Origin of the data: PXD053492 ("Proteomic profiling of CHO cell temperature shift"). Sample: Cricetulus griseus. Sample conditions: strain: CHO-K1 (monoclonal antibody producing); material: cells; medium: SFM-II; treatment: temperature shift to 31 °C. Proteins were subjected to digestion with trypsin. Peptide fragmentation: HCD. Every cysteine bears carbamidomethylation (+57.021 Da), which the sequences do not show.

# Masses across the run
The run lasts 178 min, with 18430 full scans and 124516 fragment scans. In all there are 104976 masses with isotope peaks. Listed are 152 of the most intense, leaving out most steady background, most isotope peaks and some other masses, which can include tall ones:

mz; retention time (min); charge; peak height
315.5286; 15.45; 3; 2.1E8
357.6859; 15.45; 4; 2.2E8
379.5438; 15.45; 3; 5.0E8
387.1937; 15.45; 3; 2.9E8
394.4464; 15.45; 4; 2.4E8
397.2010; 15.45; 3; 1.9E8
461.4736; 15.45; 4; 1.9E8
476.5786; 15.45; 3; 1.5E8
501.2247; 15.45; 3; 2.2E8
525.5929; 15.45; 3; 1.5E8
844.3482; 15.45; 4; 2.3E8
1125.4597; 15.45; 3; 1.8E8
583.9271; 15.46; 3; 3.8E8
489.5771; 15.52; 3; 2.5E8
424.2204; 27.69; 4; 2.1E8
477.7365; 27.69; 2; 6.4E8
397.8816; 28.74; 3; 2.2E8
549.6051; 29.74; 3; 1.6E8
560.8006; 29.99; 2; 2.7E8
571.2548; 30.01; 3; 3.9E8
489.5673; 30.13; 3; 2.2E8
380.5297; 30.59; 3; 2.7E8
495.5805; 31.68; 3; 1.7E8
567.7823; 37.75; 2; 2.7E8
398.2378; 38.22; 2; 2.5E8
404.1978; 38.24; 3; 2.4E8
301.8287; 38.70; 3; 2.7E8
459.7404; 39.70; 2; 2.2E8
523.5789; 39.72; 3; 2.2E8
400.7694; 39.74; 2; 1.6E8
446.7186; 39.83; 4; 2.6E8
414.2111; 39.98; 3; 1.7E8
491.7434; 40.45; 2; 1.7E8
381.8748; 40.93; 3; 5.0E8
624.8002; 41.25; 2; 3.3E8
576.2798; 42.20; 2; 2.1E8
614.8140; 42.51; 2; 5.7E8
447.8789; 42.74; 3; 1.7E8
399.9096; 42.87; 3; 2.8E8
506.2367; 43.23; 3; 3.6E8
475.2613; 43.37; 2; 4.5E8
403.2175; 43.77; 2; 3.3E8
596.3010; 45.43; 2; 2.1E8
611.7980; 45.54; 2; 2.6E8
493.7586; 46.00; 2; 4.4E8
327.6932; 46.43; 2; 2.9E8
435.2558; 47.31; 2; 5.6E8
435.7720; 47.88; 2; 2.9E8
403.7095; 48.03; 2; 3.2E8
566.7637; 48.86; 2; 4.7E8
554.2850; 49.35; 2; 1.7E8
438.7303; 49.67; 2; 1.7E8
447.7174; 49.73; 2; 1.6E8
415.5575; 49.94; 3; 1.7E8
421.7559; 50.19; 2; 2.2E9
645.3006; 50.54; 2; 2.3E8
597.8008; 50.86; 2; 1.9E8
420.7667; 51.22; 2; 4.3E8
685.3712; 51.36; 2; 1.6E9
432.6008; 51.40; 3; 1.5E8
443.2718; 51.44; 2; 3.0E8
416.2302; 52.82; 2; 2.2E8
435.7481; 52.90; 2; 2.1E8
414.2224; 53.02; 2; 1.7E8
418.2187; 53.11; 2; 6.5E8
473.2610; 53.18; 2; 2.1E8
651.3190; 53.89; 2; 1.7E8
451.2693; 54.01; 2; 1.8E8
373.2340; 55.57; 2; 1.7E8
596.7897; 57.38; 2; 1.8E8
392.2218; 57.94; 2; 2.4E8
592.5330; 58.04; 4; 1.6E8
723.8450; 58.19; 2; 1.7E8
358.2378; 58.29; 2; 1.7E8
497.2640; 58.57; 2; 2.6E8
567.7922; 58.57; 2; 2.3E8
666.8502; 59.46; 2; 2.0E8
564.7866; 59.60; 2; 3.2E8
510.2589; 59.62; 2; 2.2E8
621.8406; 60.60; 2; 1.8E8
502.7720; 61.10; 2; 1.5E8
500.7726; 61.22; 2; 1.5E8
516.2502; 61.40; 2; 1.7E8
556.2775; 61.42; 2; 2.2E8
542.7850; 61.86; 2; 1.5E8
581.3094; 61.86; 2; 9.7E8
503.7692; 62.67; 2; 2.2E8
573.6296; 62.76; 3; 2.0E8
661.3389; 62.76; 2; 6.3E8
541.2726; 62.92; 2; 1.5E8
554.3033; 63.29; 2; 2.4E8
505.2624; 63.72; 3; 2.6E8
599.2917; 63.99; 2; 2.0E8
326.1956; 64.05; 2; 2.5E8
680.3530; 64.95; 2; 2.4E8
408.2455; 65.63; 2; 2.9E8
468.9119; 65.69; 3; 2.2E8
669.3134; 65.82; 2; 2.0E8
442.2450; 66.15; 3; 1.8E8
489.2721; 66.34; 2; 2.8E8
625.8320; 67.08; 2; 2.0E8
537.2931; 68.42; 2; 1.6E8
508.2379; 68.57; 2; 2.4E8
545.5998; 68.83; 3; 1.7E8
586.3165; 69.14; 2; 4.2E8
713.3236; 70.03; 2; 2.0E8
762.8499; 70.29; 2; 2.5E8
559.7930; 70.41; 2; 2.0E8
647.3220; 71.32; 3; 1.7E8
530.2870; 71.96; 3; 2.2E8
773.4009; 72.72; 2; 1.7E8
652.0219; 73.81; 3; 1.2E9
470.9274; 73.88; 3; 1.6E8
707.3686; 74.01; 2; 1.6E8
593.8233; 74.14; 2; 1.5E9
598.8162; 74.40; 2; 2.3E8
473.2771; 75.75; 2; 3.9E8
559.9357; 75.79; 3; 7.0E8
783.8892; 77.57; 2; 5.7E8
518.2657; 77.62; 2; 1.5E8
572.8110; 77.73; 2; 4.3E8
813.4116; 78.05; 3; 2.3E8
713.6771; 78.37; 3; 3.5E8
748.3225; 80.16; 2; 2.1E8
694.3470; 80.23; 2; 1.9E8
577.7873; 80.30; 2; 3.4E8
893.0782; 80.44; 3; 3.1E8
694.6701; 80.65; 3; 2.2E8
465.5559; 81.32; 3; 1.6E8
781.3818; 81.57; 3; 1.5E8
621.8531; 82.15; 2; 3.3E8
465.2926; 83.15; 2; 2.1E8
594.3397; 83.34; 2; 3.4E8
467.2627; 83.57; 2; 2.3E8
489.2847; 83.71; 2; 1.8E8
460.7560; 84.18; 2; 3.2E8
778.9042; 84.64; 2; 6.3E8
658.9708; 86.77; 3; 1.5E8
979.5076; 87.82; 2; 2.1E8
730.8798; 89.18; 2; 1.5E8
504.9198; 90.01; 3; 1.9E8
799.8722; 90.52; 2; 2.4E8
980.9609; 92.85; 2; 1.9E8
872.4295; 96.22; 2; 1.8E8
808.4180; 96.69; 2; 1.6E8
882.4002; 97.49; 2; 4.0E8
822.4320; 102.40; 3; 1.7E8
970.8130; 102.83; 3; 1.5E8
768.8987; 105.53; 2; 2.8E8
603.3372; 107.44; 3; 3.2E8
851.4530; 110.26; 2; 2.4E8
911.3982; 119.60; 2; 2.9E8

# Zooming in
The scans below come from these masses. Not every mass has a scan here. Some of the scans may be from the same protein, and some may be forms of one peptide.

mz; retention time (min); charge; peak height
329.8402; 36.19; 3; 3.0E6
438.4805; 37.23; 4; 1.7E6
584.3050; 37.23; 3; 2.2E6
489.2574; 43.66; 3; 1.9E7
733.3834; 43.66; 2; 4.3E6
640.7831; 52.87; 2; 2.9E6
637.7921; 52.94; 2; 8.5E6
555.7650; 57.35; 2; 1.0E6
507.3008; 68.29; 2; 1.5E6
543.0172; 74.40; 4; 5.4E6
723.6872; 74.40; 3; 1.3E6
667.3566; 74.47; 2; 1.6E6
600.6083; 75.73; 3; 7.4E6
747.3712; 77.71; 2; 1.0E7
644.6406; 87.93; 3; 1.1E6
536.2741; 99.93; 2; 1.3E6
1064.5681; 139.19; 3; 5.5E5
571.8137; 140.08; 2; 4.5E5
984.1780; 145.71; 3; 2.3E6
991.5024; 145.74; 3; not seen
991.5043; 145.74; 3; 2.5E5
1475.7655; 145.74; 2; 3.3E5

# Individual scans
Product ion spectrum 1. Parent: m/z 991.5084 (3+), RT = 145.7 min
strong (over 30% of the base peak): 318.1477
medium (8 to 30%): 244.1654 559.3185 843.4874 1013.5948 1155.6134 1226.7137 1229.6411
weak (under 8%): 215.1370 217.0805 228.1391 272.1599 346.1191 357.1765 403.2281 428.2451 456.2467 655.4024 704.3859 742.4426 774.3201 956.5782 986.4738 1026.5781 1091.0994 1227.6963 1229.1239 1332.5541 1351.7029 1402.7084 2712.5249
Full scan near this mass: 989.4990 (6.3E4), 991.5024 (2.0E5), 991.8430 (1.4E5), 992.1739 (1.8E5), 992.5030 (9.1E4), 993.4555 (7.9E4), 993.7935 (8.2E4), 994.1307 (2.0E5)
Peak assignments: 244.17 -> y2 | 655.40 -> y6 | 742.44 -> y7 | 843.49 -> y8 | 956.58 -> y9 | 1013.59 -> y10 | 1226.71 -> y12 | 1026.58 -> y19^2 | 1091.10 -> y20^2 | 1155.61 -> y21^2 | 1229.12 -> y22^2 | 272.16 -> b3 | 1332.55 -> b11 | 774.32 -> b7-H2O
ID: GLTDEFEELEFLSTINVGLTSIANLPK + a sodium ion in place of a proton (+21.982 Da) (site open) (fairly confident)
From: Acidic leucine-rich nuclear phosphoprotein 32 family member (Anp32a, A0A8C2QN80)

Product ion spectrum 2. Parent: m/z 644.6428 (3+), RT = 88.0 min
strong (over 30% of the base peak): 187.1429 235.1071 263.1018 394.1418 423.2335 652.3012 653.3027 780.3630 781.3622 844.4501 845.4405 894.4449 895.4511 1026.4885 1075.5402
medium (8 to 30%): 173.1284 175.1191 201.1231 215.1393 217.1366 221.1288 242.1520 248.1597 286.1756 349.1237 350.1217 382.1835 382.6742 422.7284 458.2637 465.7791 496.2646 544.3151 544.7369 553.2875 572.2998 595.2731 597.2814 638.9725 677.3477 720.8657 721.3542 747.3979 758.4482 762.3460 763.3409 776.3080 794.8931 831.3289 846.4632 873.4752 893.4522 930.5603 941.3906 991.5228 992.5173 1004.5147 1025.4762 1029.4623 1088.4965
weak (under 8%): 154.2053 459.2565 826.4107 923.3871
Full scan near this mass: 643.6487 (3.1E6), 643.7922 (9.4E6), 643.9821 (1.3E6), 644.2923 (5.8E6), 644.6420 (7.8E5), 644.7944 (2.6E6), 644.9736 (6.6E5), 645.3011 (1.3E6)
Peak assignments: 248.16 -> y2 | 747.40 -> y6 | 844.45 -> y7 | 422.73 -> y7^2 | 991.52 -> y8 | 496.26 -> y8^2 | 677.35 -> y12^2 | 720.87 -> y13^2 | 941.39 -> b9 | 776.31 -> b8-H2O | 923.39 -> b9-H2O | 638.97 -> p-NH3^3 | 992.52 -> y8 M+1
ID: QDTFSGTGFFPLDRDTK (fairly confident)
From: Ubiquitin carboxyl-terminal hydrolase (Usp15, A0A061IRA2)
Further peaks fit a co-eluting peptide: DFMIQGGDFTR, 2+, precursor 643.79. Ions: 175.12 -> y1 | 263.10 -> b2 | 394.14 -> b3 | 423.23 -> y3 | 652.30 -> y6 | 780.36 -> y7

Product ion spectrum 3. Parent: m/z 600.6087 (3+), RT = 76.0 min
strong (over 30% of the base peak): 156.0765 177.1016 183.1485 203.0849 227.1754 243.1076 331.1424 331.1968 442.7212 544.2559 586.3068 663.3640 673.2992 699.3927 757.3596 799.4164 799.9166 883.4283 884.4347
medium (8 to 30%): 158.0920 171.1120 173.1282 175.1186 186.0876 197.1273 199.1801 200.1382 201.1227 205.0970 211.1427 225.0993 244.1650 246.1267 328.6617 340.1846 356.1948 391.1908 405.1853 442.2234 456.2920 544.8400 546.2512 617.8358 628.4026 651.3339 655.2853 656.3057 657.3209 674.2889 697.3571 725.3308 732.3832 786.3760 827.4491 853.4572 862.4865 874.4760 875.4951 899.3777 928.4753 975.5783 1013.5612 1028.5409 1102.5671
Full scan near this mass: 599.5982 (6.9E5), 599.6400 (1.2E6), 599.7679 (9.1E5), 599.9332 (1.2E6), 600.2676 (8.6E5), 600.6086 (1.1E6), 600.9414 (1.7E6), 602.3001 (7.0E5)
Peak assignments: 156.08 -> y1 | 243.11 -> y2 | 356.19 -> y3 | 544.26 -> y5 | 673.30 -> y6 | 786.38 -> y7 | 883.43 -> y8 | 442.22 -> y8^2 | 171.11 -> b2 | 656.31 -> b6 | 328.66 -> b6^2 | 225.10 -> y2-H2O | 655.29 -> y6-H2O | 899.38 -> b8-H2O | 340.18 -> PIE internal
ID: VAHSFNCTPIEGMLSH (confident)
From: Proliferation-associated protein 2G4 (Pa2g4, G3HRK0)

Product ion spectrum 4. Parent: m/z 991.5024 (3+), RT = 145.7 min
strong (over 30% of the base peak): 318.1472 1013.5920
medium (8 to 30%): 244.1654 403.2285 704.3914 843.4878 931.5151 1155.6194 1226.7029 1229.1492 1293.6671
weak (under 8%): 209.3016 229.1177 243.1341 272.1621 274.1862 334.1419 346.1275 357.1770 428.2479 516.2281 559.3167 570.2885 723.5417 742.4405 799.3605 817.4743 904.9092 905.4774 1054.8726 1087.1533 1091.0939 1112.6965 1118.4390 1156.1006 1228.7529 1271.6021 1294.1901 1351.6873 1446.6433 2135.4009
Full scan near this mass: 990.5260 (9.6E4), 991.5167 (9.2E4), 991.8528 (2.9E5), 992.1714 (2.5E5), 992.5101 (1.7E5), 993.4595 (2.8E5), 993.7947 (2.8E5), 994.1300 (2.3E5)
Peak assignments: 244.17 -> y2 | 742.44 -> y7 | 843.49 -> y8 | 1013.59 -> y10 | 1226.70 -> y12 | 1091.09 -> y20^2 | 1155.62 -> y21^2 | 1229.15 -> y22^2 | 1293.67 -> y23^2 | 272.16 -> b3 | 516.23 -> b5 | 428.25 -> TINV internal
ID: GLTDEFEELEFLSTINVGLTSIANLPK, carrying a sodium ion in place of a proton (+21.982 Da) at an undetermined site (tentative)
From: Acidic leucine-rich nuclear phosphoprotein 32 family member (Anp32a, A0A8C2QN80), if the peptide is right

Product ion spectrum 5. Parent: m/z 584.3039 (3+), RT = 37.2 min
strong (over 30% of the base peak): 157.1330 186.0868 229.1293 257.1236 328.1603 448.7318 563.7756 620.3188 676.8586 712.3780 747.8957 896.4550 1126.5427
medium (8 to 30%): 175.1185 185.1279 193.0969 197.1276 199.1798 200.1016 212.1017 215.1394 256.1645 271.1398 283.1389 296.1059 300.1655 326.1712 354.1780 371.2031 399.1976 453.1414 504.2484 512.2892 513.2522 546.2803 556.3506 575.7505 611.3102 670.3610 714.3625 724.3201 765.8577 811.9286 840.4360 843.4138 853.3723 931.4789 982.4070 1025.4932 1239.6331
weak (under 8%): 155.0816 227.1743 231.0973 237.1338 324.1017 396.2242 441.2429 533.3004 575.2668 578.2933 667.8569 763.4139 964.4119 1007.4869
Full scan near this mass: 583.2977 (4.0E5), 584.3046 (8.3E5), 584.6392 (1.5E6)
Peak assignments: 175.12 -> y1 | 533.30 -> y4 | 670.36 -> y5 | 896.46 -> y7 | 448.73 -> y7^2 | 1025.49 -> y8 | 513.25 -> y8^2 | 1126.54 -> y9 | 563.78 -> y9^2 | 1239.63 -> y10 | 620.32 -> y10^2 | 676.86 -> y11^2 | 712.38 -> y12^2 | 747.90 -> y13^2 | 811.93 -> y15^2 | 840.44 -> y16^2 | 186.09 -> b3 | 257.12 -> b4 | 328.16 -> b5 | 399.20 -> b6 | 1007.49 -> y8-H2O | 504.25 -> y8-H2O^2 | 611.31 -> y10-H2O^2 | 667.86 -> y11-H2O^2 | 229.13 -> a4 | 300.17 -> a5 | 371.20 -> a6 | 157.13 -> AI-CO internal | 185.13 -> AI internal | 197.13 -> IT-H2O internal | 199.18 -> II-CO internal | 200.10 -> GAA internal | 215.14 -> IT internal | 227.17 -> II internal | 231.10 -> TE internal | 256.16 -> AAI internal | 271.14 -> GAAA internal
ID: AGGAAAIITEPEHTKER (confident)
From: Protein RCC2 (Rcc2, A0A3L7I8Y1)

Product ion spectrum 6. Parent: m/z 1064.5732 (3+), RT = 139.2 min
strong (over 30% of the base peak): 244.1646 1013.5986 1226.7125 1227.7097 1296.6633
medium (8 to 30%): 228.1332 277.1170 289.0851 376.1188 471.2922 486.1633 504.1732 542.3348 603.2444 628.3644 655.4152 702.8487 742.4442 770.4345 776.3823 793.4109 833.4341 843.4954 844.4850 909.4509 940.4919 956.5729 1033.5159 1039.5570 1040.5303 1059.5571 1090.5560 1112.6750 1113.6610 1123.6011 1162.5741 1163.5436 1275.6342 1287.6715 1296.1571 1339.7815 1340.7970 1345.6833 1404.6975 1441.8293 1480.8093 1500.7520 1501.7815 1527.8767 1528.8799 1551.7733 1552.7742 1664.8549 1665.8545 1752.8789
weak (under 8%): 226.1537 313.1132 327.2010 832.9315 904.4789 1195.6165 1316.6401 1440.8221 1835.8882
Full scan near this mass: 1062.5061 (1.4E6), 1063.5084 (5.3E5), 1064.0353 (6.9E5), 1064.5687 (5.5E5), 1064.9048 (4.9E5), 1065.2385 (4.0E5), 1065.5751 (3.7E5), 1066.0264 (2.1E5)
Compared with scan 1, this peptide measures about 219.19 Da heavier. The peaks in common include scan 1's y2, y6, y7, y8, y9, y10 and y12. Shifted by that mass: scan 1's b11 to 1551.77 (b13 here).
Peak assignments: 244.16 -> y2 | 471.29 -> y4 | 542.33 -> y5 | 655.42 -> y6 | 742.44 -> y7 | 843.50 -> y8 | 956.57 -> y9 | 1013.60 -> y10 | 1112.68 -> y11 | 1226.71 -> y12 | 1339.78 -> y13 | 1440.82 -> y14 | 1527.88 -> y15 | 628.36 -> b6 | 904.48 -> b8 | 1033.52 -> b9 | 1162.57 -> b10 | 1275.63 -> b11 | 1404.70 -> b12 | 702.85 -> b12^2 | 1551.77 -> b13 | 776.38 -> b13^2 | 1664.85 -> b14 | 832.93 -> b14^2 | 1040.53 -> b18^2 | 226.15 -> y2-H2O | 1835.89 -> b16-NH3 | 228.13 -> IN internal | 277.12 -> EF internal | 327.20 -> INV internal | 833.43 -> b14^2 M+1 | 1227.71 -> y12 M+1 | 1441.83 -> y14 M+1 | 1528.88 -> y15 M+1 | 1552.77 -> b13 M+1 | 1665.85 -> b14 M+1
ID: IKGLTDEFEELEFLSTINVGLTSIANLPK (confident)
From: Acidic leucine-rich nuclear phosphoprotein 32 family member (Anp32a, A0A8C2QN80)

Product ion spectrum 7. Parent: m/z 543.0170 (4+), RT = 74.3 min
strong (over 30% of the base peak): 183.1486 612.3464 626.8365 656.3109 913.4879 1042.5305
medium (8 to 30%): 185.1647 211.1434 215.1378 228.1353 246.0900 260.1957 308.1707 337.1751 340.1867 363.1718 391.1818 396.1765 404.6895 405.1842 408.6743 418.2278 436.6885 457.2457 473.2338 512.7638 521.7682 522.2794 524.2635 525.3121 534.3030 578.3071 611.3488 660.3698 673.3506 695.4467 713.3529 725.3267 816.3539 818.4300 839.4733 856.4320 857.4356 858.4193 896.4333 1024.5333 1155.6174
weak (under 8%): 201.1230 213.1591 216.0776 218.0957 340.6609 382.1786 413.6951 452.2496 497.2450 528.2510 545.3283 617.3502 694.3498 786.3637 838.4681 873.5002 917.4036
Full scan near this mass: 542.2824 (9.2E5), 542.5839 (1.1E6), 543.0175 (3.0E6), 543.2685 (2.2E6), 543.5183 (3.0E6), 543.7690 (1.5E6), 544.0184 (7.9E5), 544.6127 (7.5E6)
Compared with scan 3, the neutral mass is about 369.23 Da heavier. Recurring here: scan 3's b6. Shifted by that mass: that scan's y1 to 525.31 (y4 here), y2 to 612.35 (y5 here), y5 to 913.49 (y8 here), y6 to 1042.53 (y9 here), y7 to 1155.62 (y10 here).
Peak assignments: 260.20 -> y2 | 525.31 -> y4 | 612.35 -> y5 | 913.49 -> y8 | 457.25 -> y8^2 | 1042.53 -> y9 | 521.77 -> y9^2 | 1155.62 -> y10 | 578.31 -> y10^2 | 626.84 -> y11^2 | 418.23 -> y11^3 | 308.17 -> b3 | 656.31 -> b6 | 408.67 -> b7^2 | 512.76 -> y9-H2O^2 | 524.26 -> b5-H2O | 183.15 -> PI-CO internal | 201.12 -> LS internal | 211.14 -> PI internal | 340.19 -> PIE internal
ID: VAHSFNCTPIEGMLSHQLK (confident)
From: Proliferation-associated protein 2G4 (Pa2g4, G3HRK0)

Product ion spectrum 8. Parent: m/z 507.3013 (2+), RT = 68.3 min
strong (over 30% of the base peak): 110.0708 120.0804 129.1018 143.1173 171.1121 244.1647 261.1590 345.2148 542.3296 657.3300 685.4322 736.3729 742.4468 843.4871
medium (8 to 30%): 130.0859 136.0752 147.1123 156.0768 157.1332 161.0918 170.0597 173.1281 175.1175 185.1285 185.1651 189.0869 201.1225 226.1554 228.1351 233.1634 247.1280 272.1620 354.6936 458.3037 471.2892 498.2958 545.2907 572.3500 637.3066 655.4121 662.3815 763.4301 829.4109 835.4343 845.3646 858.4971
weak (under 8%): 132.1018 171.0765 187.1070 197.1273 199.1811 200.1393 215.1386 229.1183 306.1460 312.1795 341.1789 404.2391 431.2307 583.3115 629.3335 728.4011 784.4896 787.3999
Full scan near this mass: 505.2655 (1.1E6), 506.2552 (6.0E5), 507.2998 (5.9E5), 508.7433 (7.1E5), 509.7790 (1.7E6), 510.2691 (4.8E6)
Against scan 6, the neutral mass is about 2178.11 Da lighter. Recurring here: scan 6's y2, y4, y5, y6, y7 and y8.
Peak assignments: 147.11 -> y1 | 244.16 -> y2 | 471.29 -> y4 | 542.33 -> y5 | 655.41 -> y6 | 742.45 -> y7 | 843.49 -> y8 | 171.11 -> b2 | 272.16 -> b3 | 129.10 -> y1-H2O | 130.09 -> y1-NH3 | 226.16 -> y2-H2O | 341.18 -> b4-H2O | 143.12 -> a2 | 498.30 -> p-H2O^2
ID: GLTSIANLPK (confident)
From: Acidic leucine-rich nuclear phosphoprotein 32 family member (Anp32a, A0A8C2QN80)

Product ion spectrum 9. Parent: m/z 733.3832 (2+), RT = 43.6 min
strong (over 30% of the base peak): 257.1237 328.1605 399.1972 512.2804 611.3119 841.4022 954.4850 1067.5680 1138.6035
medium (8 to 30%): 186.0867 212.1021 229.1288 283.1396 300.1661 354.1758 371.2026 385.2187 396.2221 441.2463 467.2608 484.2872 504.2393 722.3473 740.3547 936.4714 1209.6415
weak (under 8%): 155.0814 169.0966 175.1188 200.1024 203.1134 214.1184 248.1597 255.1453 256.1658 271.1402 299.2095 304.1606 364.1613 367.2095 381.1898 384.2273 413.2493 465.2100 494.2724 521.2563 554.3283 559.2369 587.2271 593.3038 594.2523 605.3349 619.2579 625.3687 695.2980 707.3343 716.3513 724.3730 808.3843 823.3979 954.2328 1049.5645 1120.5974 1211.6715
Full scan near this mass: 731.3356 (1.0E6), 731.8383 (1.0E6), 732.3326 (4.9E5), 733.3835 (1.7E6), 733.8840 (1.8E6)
Against scan 5, this peptide measures about 285.14 Da lighter. The peaks in common include scan 5's b3, b4, b5 and b6. Moved by the same mass: that scan's y4 to 248.16 (y2 here), y5 to 385.22 (y3 here), y7 to 611.31 (y5 here), y8 to 740.35 (y6 here), y9 to 841.40 (y7 here).
Peak assignments: 248.16 -> y2 | 385.22 -> y3 | 611.31 -> y5 | 740.35 -> y6 | 841.40 -> y7 | 954.49 -> y8 | 1067.57 -> y9 | 1138.60 -> y10 | 1209.64 -> y11 | 186.09 -> b3 | 257.12 -> b4 | 328.16 -> b5 | 399.20 -> b6 | 512.28 -> b7 | 625.37 -> b8 | 367.21 -> y3-H2O | 593.30 -> y5-H2O | 722.35 -> y6-H2O | 823.40 -> y7-H2O | 936.47 -> y8-H2O | 1049.56 -> y9-H2O | 1120.60 -> y10-H2O | 381.19 -> b6-H2O | 494.27 -> b7-H2O | 229.13 -> a4 | 300.17 -> a5 | 371.20 -> a6 | 484.29 -> a7 | 724.37 -> p-H2O^2 | 200.10 -> GAA internal | 214.12 -> AAA internal | 256.17 -> AAI internal | 271.14 -> GAAA internal | 364.16 -> PEH internal | 465.21 -> PEHT internal
ID: AGGAAAIITEPEHTK (confident)
From: Protein RCC2 (Rcc2, A0A3L7I8Y1)

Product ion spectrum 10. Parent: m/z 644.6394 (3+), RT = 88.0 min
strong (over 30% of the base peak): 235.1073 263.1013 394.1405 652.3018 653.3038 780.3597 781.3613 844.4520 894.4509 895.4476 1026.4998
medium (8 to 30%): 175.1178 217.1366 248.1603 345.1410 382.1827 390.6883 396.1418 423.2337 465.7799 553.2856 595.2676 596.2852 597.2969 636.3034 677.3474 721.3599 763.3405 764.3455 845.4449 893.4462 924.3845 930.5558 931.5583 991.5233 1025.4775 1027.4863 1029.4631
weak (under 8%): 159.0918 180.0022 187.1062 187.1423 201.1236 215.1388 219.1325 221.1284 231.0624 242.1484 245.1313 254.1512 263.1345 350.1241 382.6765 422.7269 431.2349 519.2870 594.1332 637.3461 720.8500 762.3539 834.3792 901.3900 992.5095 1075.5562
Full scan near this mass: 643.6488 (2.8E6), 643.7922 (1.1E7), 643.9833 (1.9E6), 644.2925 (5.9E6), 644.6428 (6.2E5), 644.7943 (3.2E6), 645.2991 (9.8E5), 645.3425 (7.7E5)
The same precursor as scan 2 and at about the same time. Recurring here: that scan's y2, y7, y7^2, y8, y12^2 and y13^2.
Peak assignments: 248.16 -> y2 | 519.29 -> y4 | 844.45 -> y7 | 422.73 -> y7^2 | 991.52 -> y8 | 677.35 -> y12^2 | 720.85 -> y13^2 | 345.14 -> b3 | 924.38 -> b9-NH3 | 834.38 -> b15-NH3^2
ID: QDTFSGTGFFPLDRDTK (fairly confident)
From: Ubiquitin carboxyl-terminal hydrolase (Usp15, A0A061IRA2)
Further peaks fit a co-eluting peptide: DFMIQGGDFTR, 2+, precursor 643.79. Ions: 175.12 -> y1 | 263.10 -> b2 | 394.14 -> b3 | 423.23 -> y3 | 652.30 -> y6 | 780.36 -> y7 | 893.45 -> y8

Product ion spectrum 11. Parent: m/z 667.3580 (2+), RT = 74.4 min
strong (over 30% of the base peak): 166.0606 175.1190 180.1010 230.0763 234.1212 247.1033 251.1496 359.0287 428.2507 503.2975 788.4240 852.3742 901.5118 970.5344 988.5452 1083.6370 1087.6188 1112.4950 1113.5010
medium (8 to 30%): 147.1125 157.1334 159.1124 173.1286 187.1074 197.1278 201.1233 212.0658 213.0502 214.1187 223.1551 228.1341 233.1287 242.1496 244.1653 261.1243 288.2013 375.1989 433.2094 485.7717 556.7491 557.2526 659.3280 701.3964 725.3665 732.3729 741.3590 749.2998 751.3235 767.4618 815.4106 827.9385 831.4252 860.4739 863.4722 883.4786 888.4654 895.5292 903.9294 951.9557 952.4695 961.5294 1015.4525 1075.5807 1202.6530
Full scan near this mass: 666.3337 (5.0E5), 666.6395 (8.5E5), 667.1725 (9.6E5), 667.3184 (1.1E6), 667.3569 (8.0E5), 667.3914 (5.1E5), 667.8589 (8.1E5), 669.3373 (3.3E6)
Peak assignments: 247.10 -> y2 | 433.21 -> y4 | 831.43 -> y8 | 503.30 -> b5 | 701.40 -> b7 | 788.42 -> b8 | 901.51 -> b9 | 988.55 -> b10 | 1087.62 -> b11 | 230.08 -> y2-NH3 | 970.53 -> b10-H2O | 485.77 -> b10-H2O^2 | 228.13 -> GVA internal
ID: KGVAFPTSISVNN (confident)
From: Proliferation-associated protein 2G4 (Pa2g4, G3HRK0)

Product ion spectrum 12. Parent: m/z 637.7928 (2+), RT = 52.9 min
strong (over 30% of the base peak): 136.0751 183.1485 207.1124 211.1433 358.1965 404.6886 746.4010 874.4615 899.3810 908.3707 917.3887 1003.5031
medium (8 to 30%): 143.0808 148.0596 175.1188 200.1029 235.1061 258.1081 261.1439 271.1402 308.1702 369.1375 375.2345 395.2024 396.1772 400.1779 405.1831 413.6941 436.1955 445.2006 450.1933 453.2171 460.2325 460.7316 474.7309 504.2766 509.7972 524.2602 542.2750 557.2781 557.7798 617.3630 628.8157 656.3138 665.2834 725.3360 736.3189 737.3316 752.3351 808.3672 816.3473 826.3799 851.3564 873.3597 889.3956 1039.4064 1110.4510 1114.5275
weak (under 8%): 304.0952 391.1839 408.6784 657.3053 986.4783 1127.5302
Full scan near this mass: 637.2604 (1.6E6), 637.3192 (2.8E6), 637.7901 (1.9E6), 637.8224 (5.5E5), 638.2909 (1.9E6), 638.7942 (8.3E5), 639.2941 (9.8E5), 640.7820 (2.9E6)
Relative to scan 3, the neutral mass is about 525.23 Da lighter. Recurring here: that scan's b6. Shifted by that mass: scan 3's y7 to 261.14 (y2 here), y8 to 358.20 (y3 here).
Peak assignments: 148.06 -> y1 | 261.14 -> y2 | 358.20 -> y3 | 308.17 -> b3 | 395.20 -> b4 | 542.28 -> b5 | 656.31 -> b6 | 816.35 -> b7 | 408.68 -> b7^2 | 917.39 -> b8 | 1127.53 -> b10 | 524.26 -> b5-H2O | 899.38 -> b8-H2O | 450.19 -> b8-H2O^2 | 889.40 -> a8
ID: VAHSFNCTPIE (confident)
From: Proliferation-associated protein 2G4 (Pa2g4, G3HRK0)

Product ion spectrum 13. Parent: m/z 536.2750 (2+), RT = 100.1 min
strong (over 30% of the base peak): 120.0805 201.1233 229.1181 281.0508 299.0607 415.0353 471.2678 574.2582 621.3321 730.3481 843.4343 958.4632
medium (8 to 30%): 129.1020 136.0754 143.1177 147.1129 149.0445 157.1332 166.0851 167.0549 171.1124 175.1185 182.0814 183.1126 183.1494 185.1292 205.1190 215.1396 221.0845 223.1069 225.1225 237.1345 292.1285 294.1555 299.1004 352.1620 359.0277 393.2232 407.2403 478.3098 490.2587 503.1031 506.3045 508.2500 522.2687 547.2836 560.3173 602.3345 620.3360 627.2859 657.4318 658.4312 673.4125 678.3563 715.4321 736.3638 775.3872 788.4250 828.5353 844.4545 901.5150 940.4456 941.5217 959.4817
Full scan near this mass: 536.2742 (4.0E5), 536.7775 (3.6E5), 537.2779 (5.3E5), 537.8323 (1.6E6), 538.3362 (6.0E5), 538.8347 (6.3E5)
Peak assignments: 166.09 -> y1 | 223.11 -> y2 | 574.26 -> y5 | 730.35 -> y7 | 843.43 -> y8 | 958.46 -> y9 | 229.12 -> b2 | 940.45 -> y9-H2O | 201.12 -> a2 | 294.16 -> GVH internal | 352.16 -> HVD internal | 393.22 -> GVHV internal | 407.24 -> LGVH internal | 120.08 -> imm. F
ID: IDLGVHVDGF (confident)
From: Proliferation-associated protein 2G4 (Pa2g4, G3HRK0)

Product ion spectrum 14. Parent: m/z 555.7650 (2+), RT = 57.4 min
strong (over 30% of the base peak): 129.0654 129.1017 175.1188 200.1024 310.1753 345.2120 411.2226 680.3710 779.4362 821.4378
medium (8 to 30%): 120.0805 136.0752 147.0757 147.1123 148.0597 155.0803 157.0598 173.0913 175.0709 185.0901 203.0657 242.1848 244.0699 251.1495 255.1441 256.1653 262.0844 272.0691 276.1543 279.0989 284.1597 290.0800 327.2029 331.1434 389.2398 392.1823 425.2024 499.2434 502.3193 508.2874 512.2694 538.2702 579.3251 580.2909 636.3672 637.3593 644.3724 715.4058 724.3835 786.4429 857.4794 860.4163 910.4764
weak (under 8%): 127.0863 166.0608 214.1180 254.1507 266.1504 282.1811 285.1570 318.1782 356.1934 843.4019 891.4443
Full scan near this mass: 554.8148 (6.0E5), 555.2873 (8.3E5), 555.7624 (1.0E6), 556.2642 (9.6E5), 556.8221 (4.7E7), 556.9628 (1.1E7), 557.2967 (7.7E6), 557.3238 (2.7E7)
Peak assignments: 148.06 -> y1 | 276.15 -> y2 | 389.24 -> y3 | 502.32 -> y4 | 203.07 -> b2 | 891.44 -> y7-NH3 | 175.07 -> a2 | 136.08 -> imm. Y
ID: SDQDYILKE (leaning)
From: Proliferation-associated protein 2G4 (Pa2g4, G3HRK0), if the peptide is right

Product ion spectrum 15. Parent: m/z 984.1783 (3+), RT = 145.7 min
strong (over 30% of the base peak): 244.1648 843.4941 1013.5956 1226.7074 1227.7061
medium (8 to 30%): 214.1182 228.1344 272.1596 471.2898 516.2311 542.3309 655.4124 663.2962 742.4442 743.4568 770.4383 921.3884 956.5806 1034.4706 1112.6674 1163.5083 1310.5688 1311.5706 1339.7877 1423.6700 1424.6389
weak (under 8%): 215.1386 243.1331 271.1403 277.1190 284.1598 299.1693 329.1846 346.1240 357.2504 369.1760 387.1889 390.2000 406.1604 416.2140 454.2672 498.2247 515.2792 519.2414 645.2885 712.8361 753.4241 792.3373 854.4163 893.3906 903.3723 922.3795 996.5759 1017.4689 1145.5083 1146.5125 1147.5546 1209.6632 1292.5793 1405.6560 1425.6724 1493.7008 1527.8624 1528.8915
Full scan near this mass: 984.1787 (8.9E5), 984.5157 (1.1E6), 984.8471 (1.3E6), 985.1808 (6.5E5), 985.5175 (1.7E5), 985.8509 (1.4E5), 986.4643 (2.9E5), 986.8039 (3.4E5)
Relative to scan 1, this peptide measures about 21.99 Da lighter. Shared peaks include that scan's b3, y2, y6, y7, y8, y9, y10 and y12. Shifted by that mass: scan 1's b11 to 1310.57.
Peak assignments: 244.16 -> y2 | 357.25 -> y3 | 471.29 -> y4 | 542.33 -> y5 | 655.41 -> y6 | 742.44 -> y7 | 843.49 -> y8 | 956.58 -> y9 | 1013.60 -> y10 | 1112.67 -> y11 | 1226.71 -> y12 | 1339.79 -> y13 | 1527.86 -> y15 | 272.16 -> b3 | 387.19 -> b4 | 516.23 -> b5 | 663.30 -> b6 | 792.34 -> b7 | 921.39 -> b8 | 1034.47 -> b9 | 1163.51 -> b10 | 1310.57 -> b11 | 1423.67 -> b12 | 454.27 -> y4-NH3 | 996.58 -> y10-NH3 | 1209.66 -> y12-NH3 | 369.18 -> b4-H2O | 498.22 -> b5-H2O | 645.29 -> b6-H2O | 903.37 -> b8-H2O | 1145.51 -> b10-H2O | 1292.58 -> b11-H2O | 1405.66 -> b12-H2O | 893.39 -> a8 | 214.12 -> NV internal | 215.14 -> LT internal | 228.13 -> IN internal | 243.13 -> EL internal | 271.14 -> NVG internal | 277.12 -> EF internal | 299.17 -> IAN internal | 346.12 -> TDE internal | 390.20 -> LEF internal | 406.16 -> EFE internal | 416.21 -> STIN internal | 519.24 -> FEEL internal | 1146.51 -> b10-H2O M+1 | 1227.71 -> y12 M+1 | 1311.57 -> b11 M+1
ID: GLTDEFEELEFLSTINVGLTSIANLPK (confident)
From: Acidic leucine-rich nuclear phosphoprotein 32 family member (Anp32a, A0A8C2QN80)

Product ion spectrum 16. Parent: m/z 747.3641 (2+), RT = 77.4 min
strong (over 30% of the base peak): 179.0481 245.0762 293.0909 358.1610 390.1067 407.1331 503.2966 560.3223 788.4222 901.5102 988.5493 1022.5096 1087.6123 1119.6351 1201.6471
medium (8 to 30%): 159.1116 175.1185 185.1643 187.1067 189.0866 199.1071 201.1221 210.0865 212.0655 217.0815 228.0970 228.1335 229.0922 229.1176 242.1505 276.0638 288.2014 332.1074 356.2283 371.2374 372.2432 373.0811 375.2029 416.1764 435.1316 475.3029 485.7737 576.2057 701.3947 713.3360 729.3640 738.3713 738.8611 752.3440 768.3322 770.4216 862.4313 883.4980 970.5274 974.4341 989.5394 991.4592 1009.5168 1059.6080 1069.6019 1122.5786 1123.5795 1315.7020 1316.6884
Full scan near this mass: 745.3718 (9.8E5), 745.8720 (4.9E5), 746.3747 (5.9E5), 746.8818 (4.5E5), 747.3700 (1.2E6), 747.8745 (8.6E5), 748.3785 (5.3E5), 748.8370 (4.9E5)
Relative to scan 11, the neutral mass is about 160.01 Da heavier. The peaks in common include scan 11's b5, b7, b8, b9, b10 and b11. Moved by the same mass: that scan's y8 to 991.46 (y9 here).
Peak assignments: 179.05 -> y1 | 293.09 -> y2 | 407.13 -> y3 | 991.46 -> y9 | 356.23 -> b4 | 503.30 -> b5 | 701.39 -> b7 | 788.42 -> b8 | 901.51 -> b9 | 988.55 -> b10 | 1087.61 -> b11 | 1201.65 -> b12 | 1315.70 -> b13 | 276.06 -> y2-NH3 | 390.11 -> y3-NH3 | 576.21 -> y5-NH3 | 974.43 -> y9-NH3 | 770.42 -> b8-H2O | 883.50 -> b9-H2O | 970.53 -> b10-H2O | 485.77 -> b10-H2O^2 | 1069.60 -> b11-H2O | 475.30 -> a5 | 738.37 -> p-H2O^2 | 738.86 -> p-NH3^2 | 159.11 -> SV-CO internal | 187.11 -> SV internal | 189.09 -> TS internal | 199.11 -> PT internal | 201.12 -> SI internal | 228.13 -> GVA internal | 229.09 -> NN internal | 375.20 -> GVAF internal
ID: KGVAFPTSISVNNC (fairly confident)
From: Proliferation-associated protein 2G4 (Pa2g4, G3HRK0)

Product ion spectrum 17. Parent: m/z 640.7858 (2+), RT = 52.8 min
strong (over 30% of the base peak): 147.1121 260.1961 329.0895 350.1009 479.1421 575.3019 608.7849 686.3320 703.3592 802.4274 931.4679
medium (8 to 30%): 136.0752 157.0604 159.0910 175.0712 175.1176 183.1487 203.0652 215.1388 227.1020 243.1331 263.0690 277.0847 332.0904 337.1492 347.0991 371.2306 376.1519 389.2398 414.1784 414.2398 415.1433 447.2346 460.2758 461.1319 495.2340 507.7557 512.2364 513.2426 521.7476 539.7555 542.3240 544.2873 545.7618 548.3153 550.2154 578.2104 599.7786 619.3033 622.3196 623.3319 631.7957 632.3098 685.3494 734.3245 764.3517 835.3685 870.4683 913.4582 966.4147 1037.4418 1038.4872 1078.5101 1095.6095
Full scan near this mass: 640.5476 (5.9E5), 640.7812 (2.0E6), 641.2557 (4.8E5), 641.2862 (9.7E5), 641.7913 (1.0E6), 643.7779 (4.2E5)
Peak assignments: 147.11 -> y1 | 260.20 -> y2 | 389.24 -> y3 | 460.28 -> y4 | 575.30 -> y5 | 703.36 -> y6 | 802.43 -> y7 | 931.47 -> y8 | 1078.51 -> y9 | 539.76 -> y9^2 | 203.07 -> b2 | 350.10 -> b3 | 479.14 -> b4 | 578.21 -> b5 | 371.23 -> y3-H2O | 685.35 -> y6-H2O | 686.33 -> y6-NH3 | 913.46 -> y8-H2O | 507.76 -> y9-CH4SO^2 | 332.09 -> b3-H2O | 415.14 -> b4-CH4SO | 461.13 -> b4-H2O | 175.07 -> a2 | 550.22 -> a5 | 608.78 -> p-CH4SO^2 | 215.14 -> EL-CO internal | 243.13 -> EL internal | 263.07 -> DM[Oxidation] internal | 277.08 -> M[Oxidation]E internal | 376.15 -> M[Oxidation]EV internal
ID: SDM[Oxidation]EVQDAELK (confident)
From: Proliferation-associated protein 2G4 (Pa2g4, G3HRK0)

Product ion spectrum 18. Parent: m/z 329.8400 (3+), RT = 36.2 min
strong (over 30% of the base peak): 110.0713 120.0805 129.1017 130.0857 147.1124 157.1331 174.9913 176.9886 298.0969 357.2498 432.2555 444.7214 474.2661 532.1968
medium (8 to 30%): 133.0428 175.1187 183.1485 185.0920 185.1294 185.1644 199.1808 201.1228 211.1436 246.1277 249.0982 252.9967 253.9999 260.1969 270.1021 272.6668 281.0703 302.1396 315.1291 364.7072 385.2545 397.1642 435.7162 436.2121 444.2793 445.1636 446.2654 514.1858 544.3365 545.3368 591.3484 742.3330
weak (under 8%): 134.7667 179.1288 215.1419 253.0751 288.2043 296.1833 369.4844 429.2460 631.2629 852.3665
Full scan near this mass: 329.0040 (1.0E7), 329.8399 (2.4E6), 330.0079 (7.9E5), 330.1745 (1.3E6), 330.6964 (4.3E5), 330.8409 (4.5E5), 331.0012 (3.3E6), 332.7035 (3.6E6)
Peak assignments: 147.11 -> y1 | 260.20 -> y2 | 357.25 -> y3 | 179.13 -> y3^2 | 444.28 -> y4 | 591.35 -> y5 | 364.71 -> y6^2 | 444.72 -> y7^2 | 397.16 -> b3 | 631.26 -> b5 | 129.10 -> y1-H2O | 130.09 -> y1-NH3 | 435.72 -> y7-H2O^2 | 436.21 -> y7-NH3^2 | 445.16 -> CHF internal | 532.20 -> CHFS internal | 110.07 -> imm. H | 120.08 -> imm. F | 133.04 -> imm. C(cam)
ID: VCHFSPLK (confident)
From: Proliferation-associated protein 2G4 (Pa2g4, G3HRK0)

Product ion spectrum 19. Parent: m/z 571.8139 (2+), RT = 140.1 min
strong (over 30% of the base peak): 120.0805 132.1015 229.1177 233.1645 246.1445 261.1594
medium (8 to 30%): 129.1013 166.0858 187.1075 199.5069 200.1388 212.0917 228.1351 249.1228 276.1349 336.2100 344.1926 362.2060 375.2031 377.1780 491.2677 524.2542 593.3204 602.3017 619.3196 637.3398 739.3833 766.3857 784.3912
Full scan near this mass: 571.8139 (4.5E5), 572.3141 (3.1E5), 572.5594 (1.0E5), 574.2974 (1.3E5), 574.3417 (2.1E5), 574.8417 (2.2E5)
Peak assignments: 132.10 -> y1 | 246.14 -> y2 | 261.16 -> b2 | 362.21 -> b3 | 228.14 -> y2-H2O | 229.12 -> y2-NH3 | 344.19 -> b3-H2O | 491.27 -> b4-H2O | 619.32 -> b5-H2O | 766.39 -> b6-H2O | 233.16 -> a2 | 249.12 -> FT internal | 276.13 -> FQ internal | 375.20 -> FIN internal | 377.18 -> TFQ internal | 120.08 -> imm. F
ID: LFTFQFINL (confident)
From: Ubiquitin carboxyl-terminal hydrolase (Usp15, A0A061IRA2)

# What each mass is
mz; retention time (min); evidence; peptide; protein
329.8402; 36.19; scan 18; VCHFSPLK; Pa2g4
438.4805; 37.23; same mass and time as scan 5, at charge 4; AGGAAAIITEPEHTKER; Rcc2
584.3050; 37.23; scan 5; AGGAAAIITEPEHTKER; Rcc2
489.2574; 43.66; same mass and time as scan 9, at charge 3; AGGAAAIITEPEHTK; Rcc2
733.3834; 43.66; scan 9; AGGAAAIITEPEHTK; Rcc2
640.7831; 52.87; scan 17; SDM[Oxidation]EVQDAELK; Pa2g4
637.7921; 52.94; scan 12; VAHSFNCTPIE; Pa2g4
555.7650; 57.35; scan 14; SDQDYILKE (uncertain); Pa2g4, if the peptide is right
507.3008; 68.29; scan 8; GLTSIANLPK; Anp32a
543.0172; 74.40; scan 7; VAHSFNCTPIEGMLSHQLK; Pa2g4
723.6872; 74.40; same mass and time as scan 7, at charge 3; VAHSFNCTPIEGMLSHQLK; Pa2g4
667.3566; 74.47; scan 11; KGVAFPTSISVNN; Pa2g4
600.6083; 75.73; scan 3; VAHSFNCTPIEGMLSH; Pa2g4
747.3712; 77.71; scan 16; KGVAFPTSISVNNC; Pa2g4
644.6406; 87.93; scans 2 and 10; QDTFSGTGFFPLDRDTK; Usp15
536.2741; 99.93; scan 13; IDLGVHVDGF; Pa2g4
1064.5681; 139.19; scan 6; IKGLTDEFEELEFLSTINVGLTSIANLPK; Anp32a
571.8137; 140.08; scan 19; LFTFQFINL; Usp15
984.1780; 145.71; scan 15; GLTDEFEELEFLSTINVGLTSIANLPK; Anp32a
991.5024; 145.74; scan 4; GLTDEFEELEFLSTINVGLTSIANLPK with a sodium ion in place of a proton (+21.982 Da); the site is not settled (only a guess); Anp32a, if the peptide is right
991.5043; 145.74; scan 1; GLTDEFEELEFLSTINVGLTSIANLPK with a sodium ion in place of a proton (+21.982 Da); the site is not settled; Anp32a
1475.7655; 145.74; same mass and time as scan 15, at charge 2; GLTDEFEELEFLSTINVGLTSIANLPK; Anp32a

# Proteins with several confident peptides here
- Scans 1, 6, 8 and 15: 3 peptides of Acidic leucine-rich nuclear phosphoprotein 32 family member (Anp32a, A0A8C2QN80). These scans cover residues 34-62 of its 247 residues. Scan 4 may belong here too.
- Scans 2, 10 and 19: 2 peptides of Ubiquitin carboxyl-terminal hydrolase (Usp15, A0A061IRA2). These scans cover residues 711-719 and 933-949 of its 981 residues.
- Scans 3, 7, 11, 12, 13, 16, 17 and 18: 8 peptides of Proliferation-associated protein 2G4 (Pa2g4, G3HRK0). These scans cover residues 72-93, 108-117, 173-191 and 345-355 of its 394 residues. Scan 14 may belong here too.
- Scans 5 and 9: 2 peptides of Protein RCC2 (Rcc2, A0A3L7I8Y1). These scans cover residues 76-92 of its 520 residues.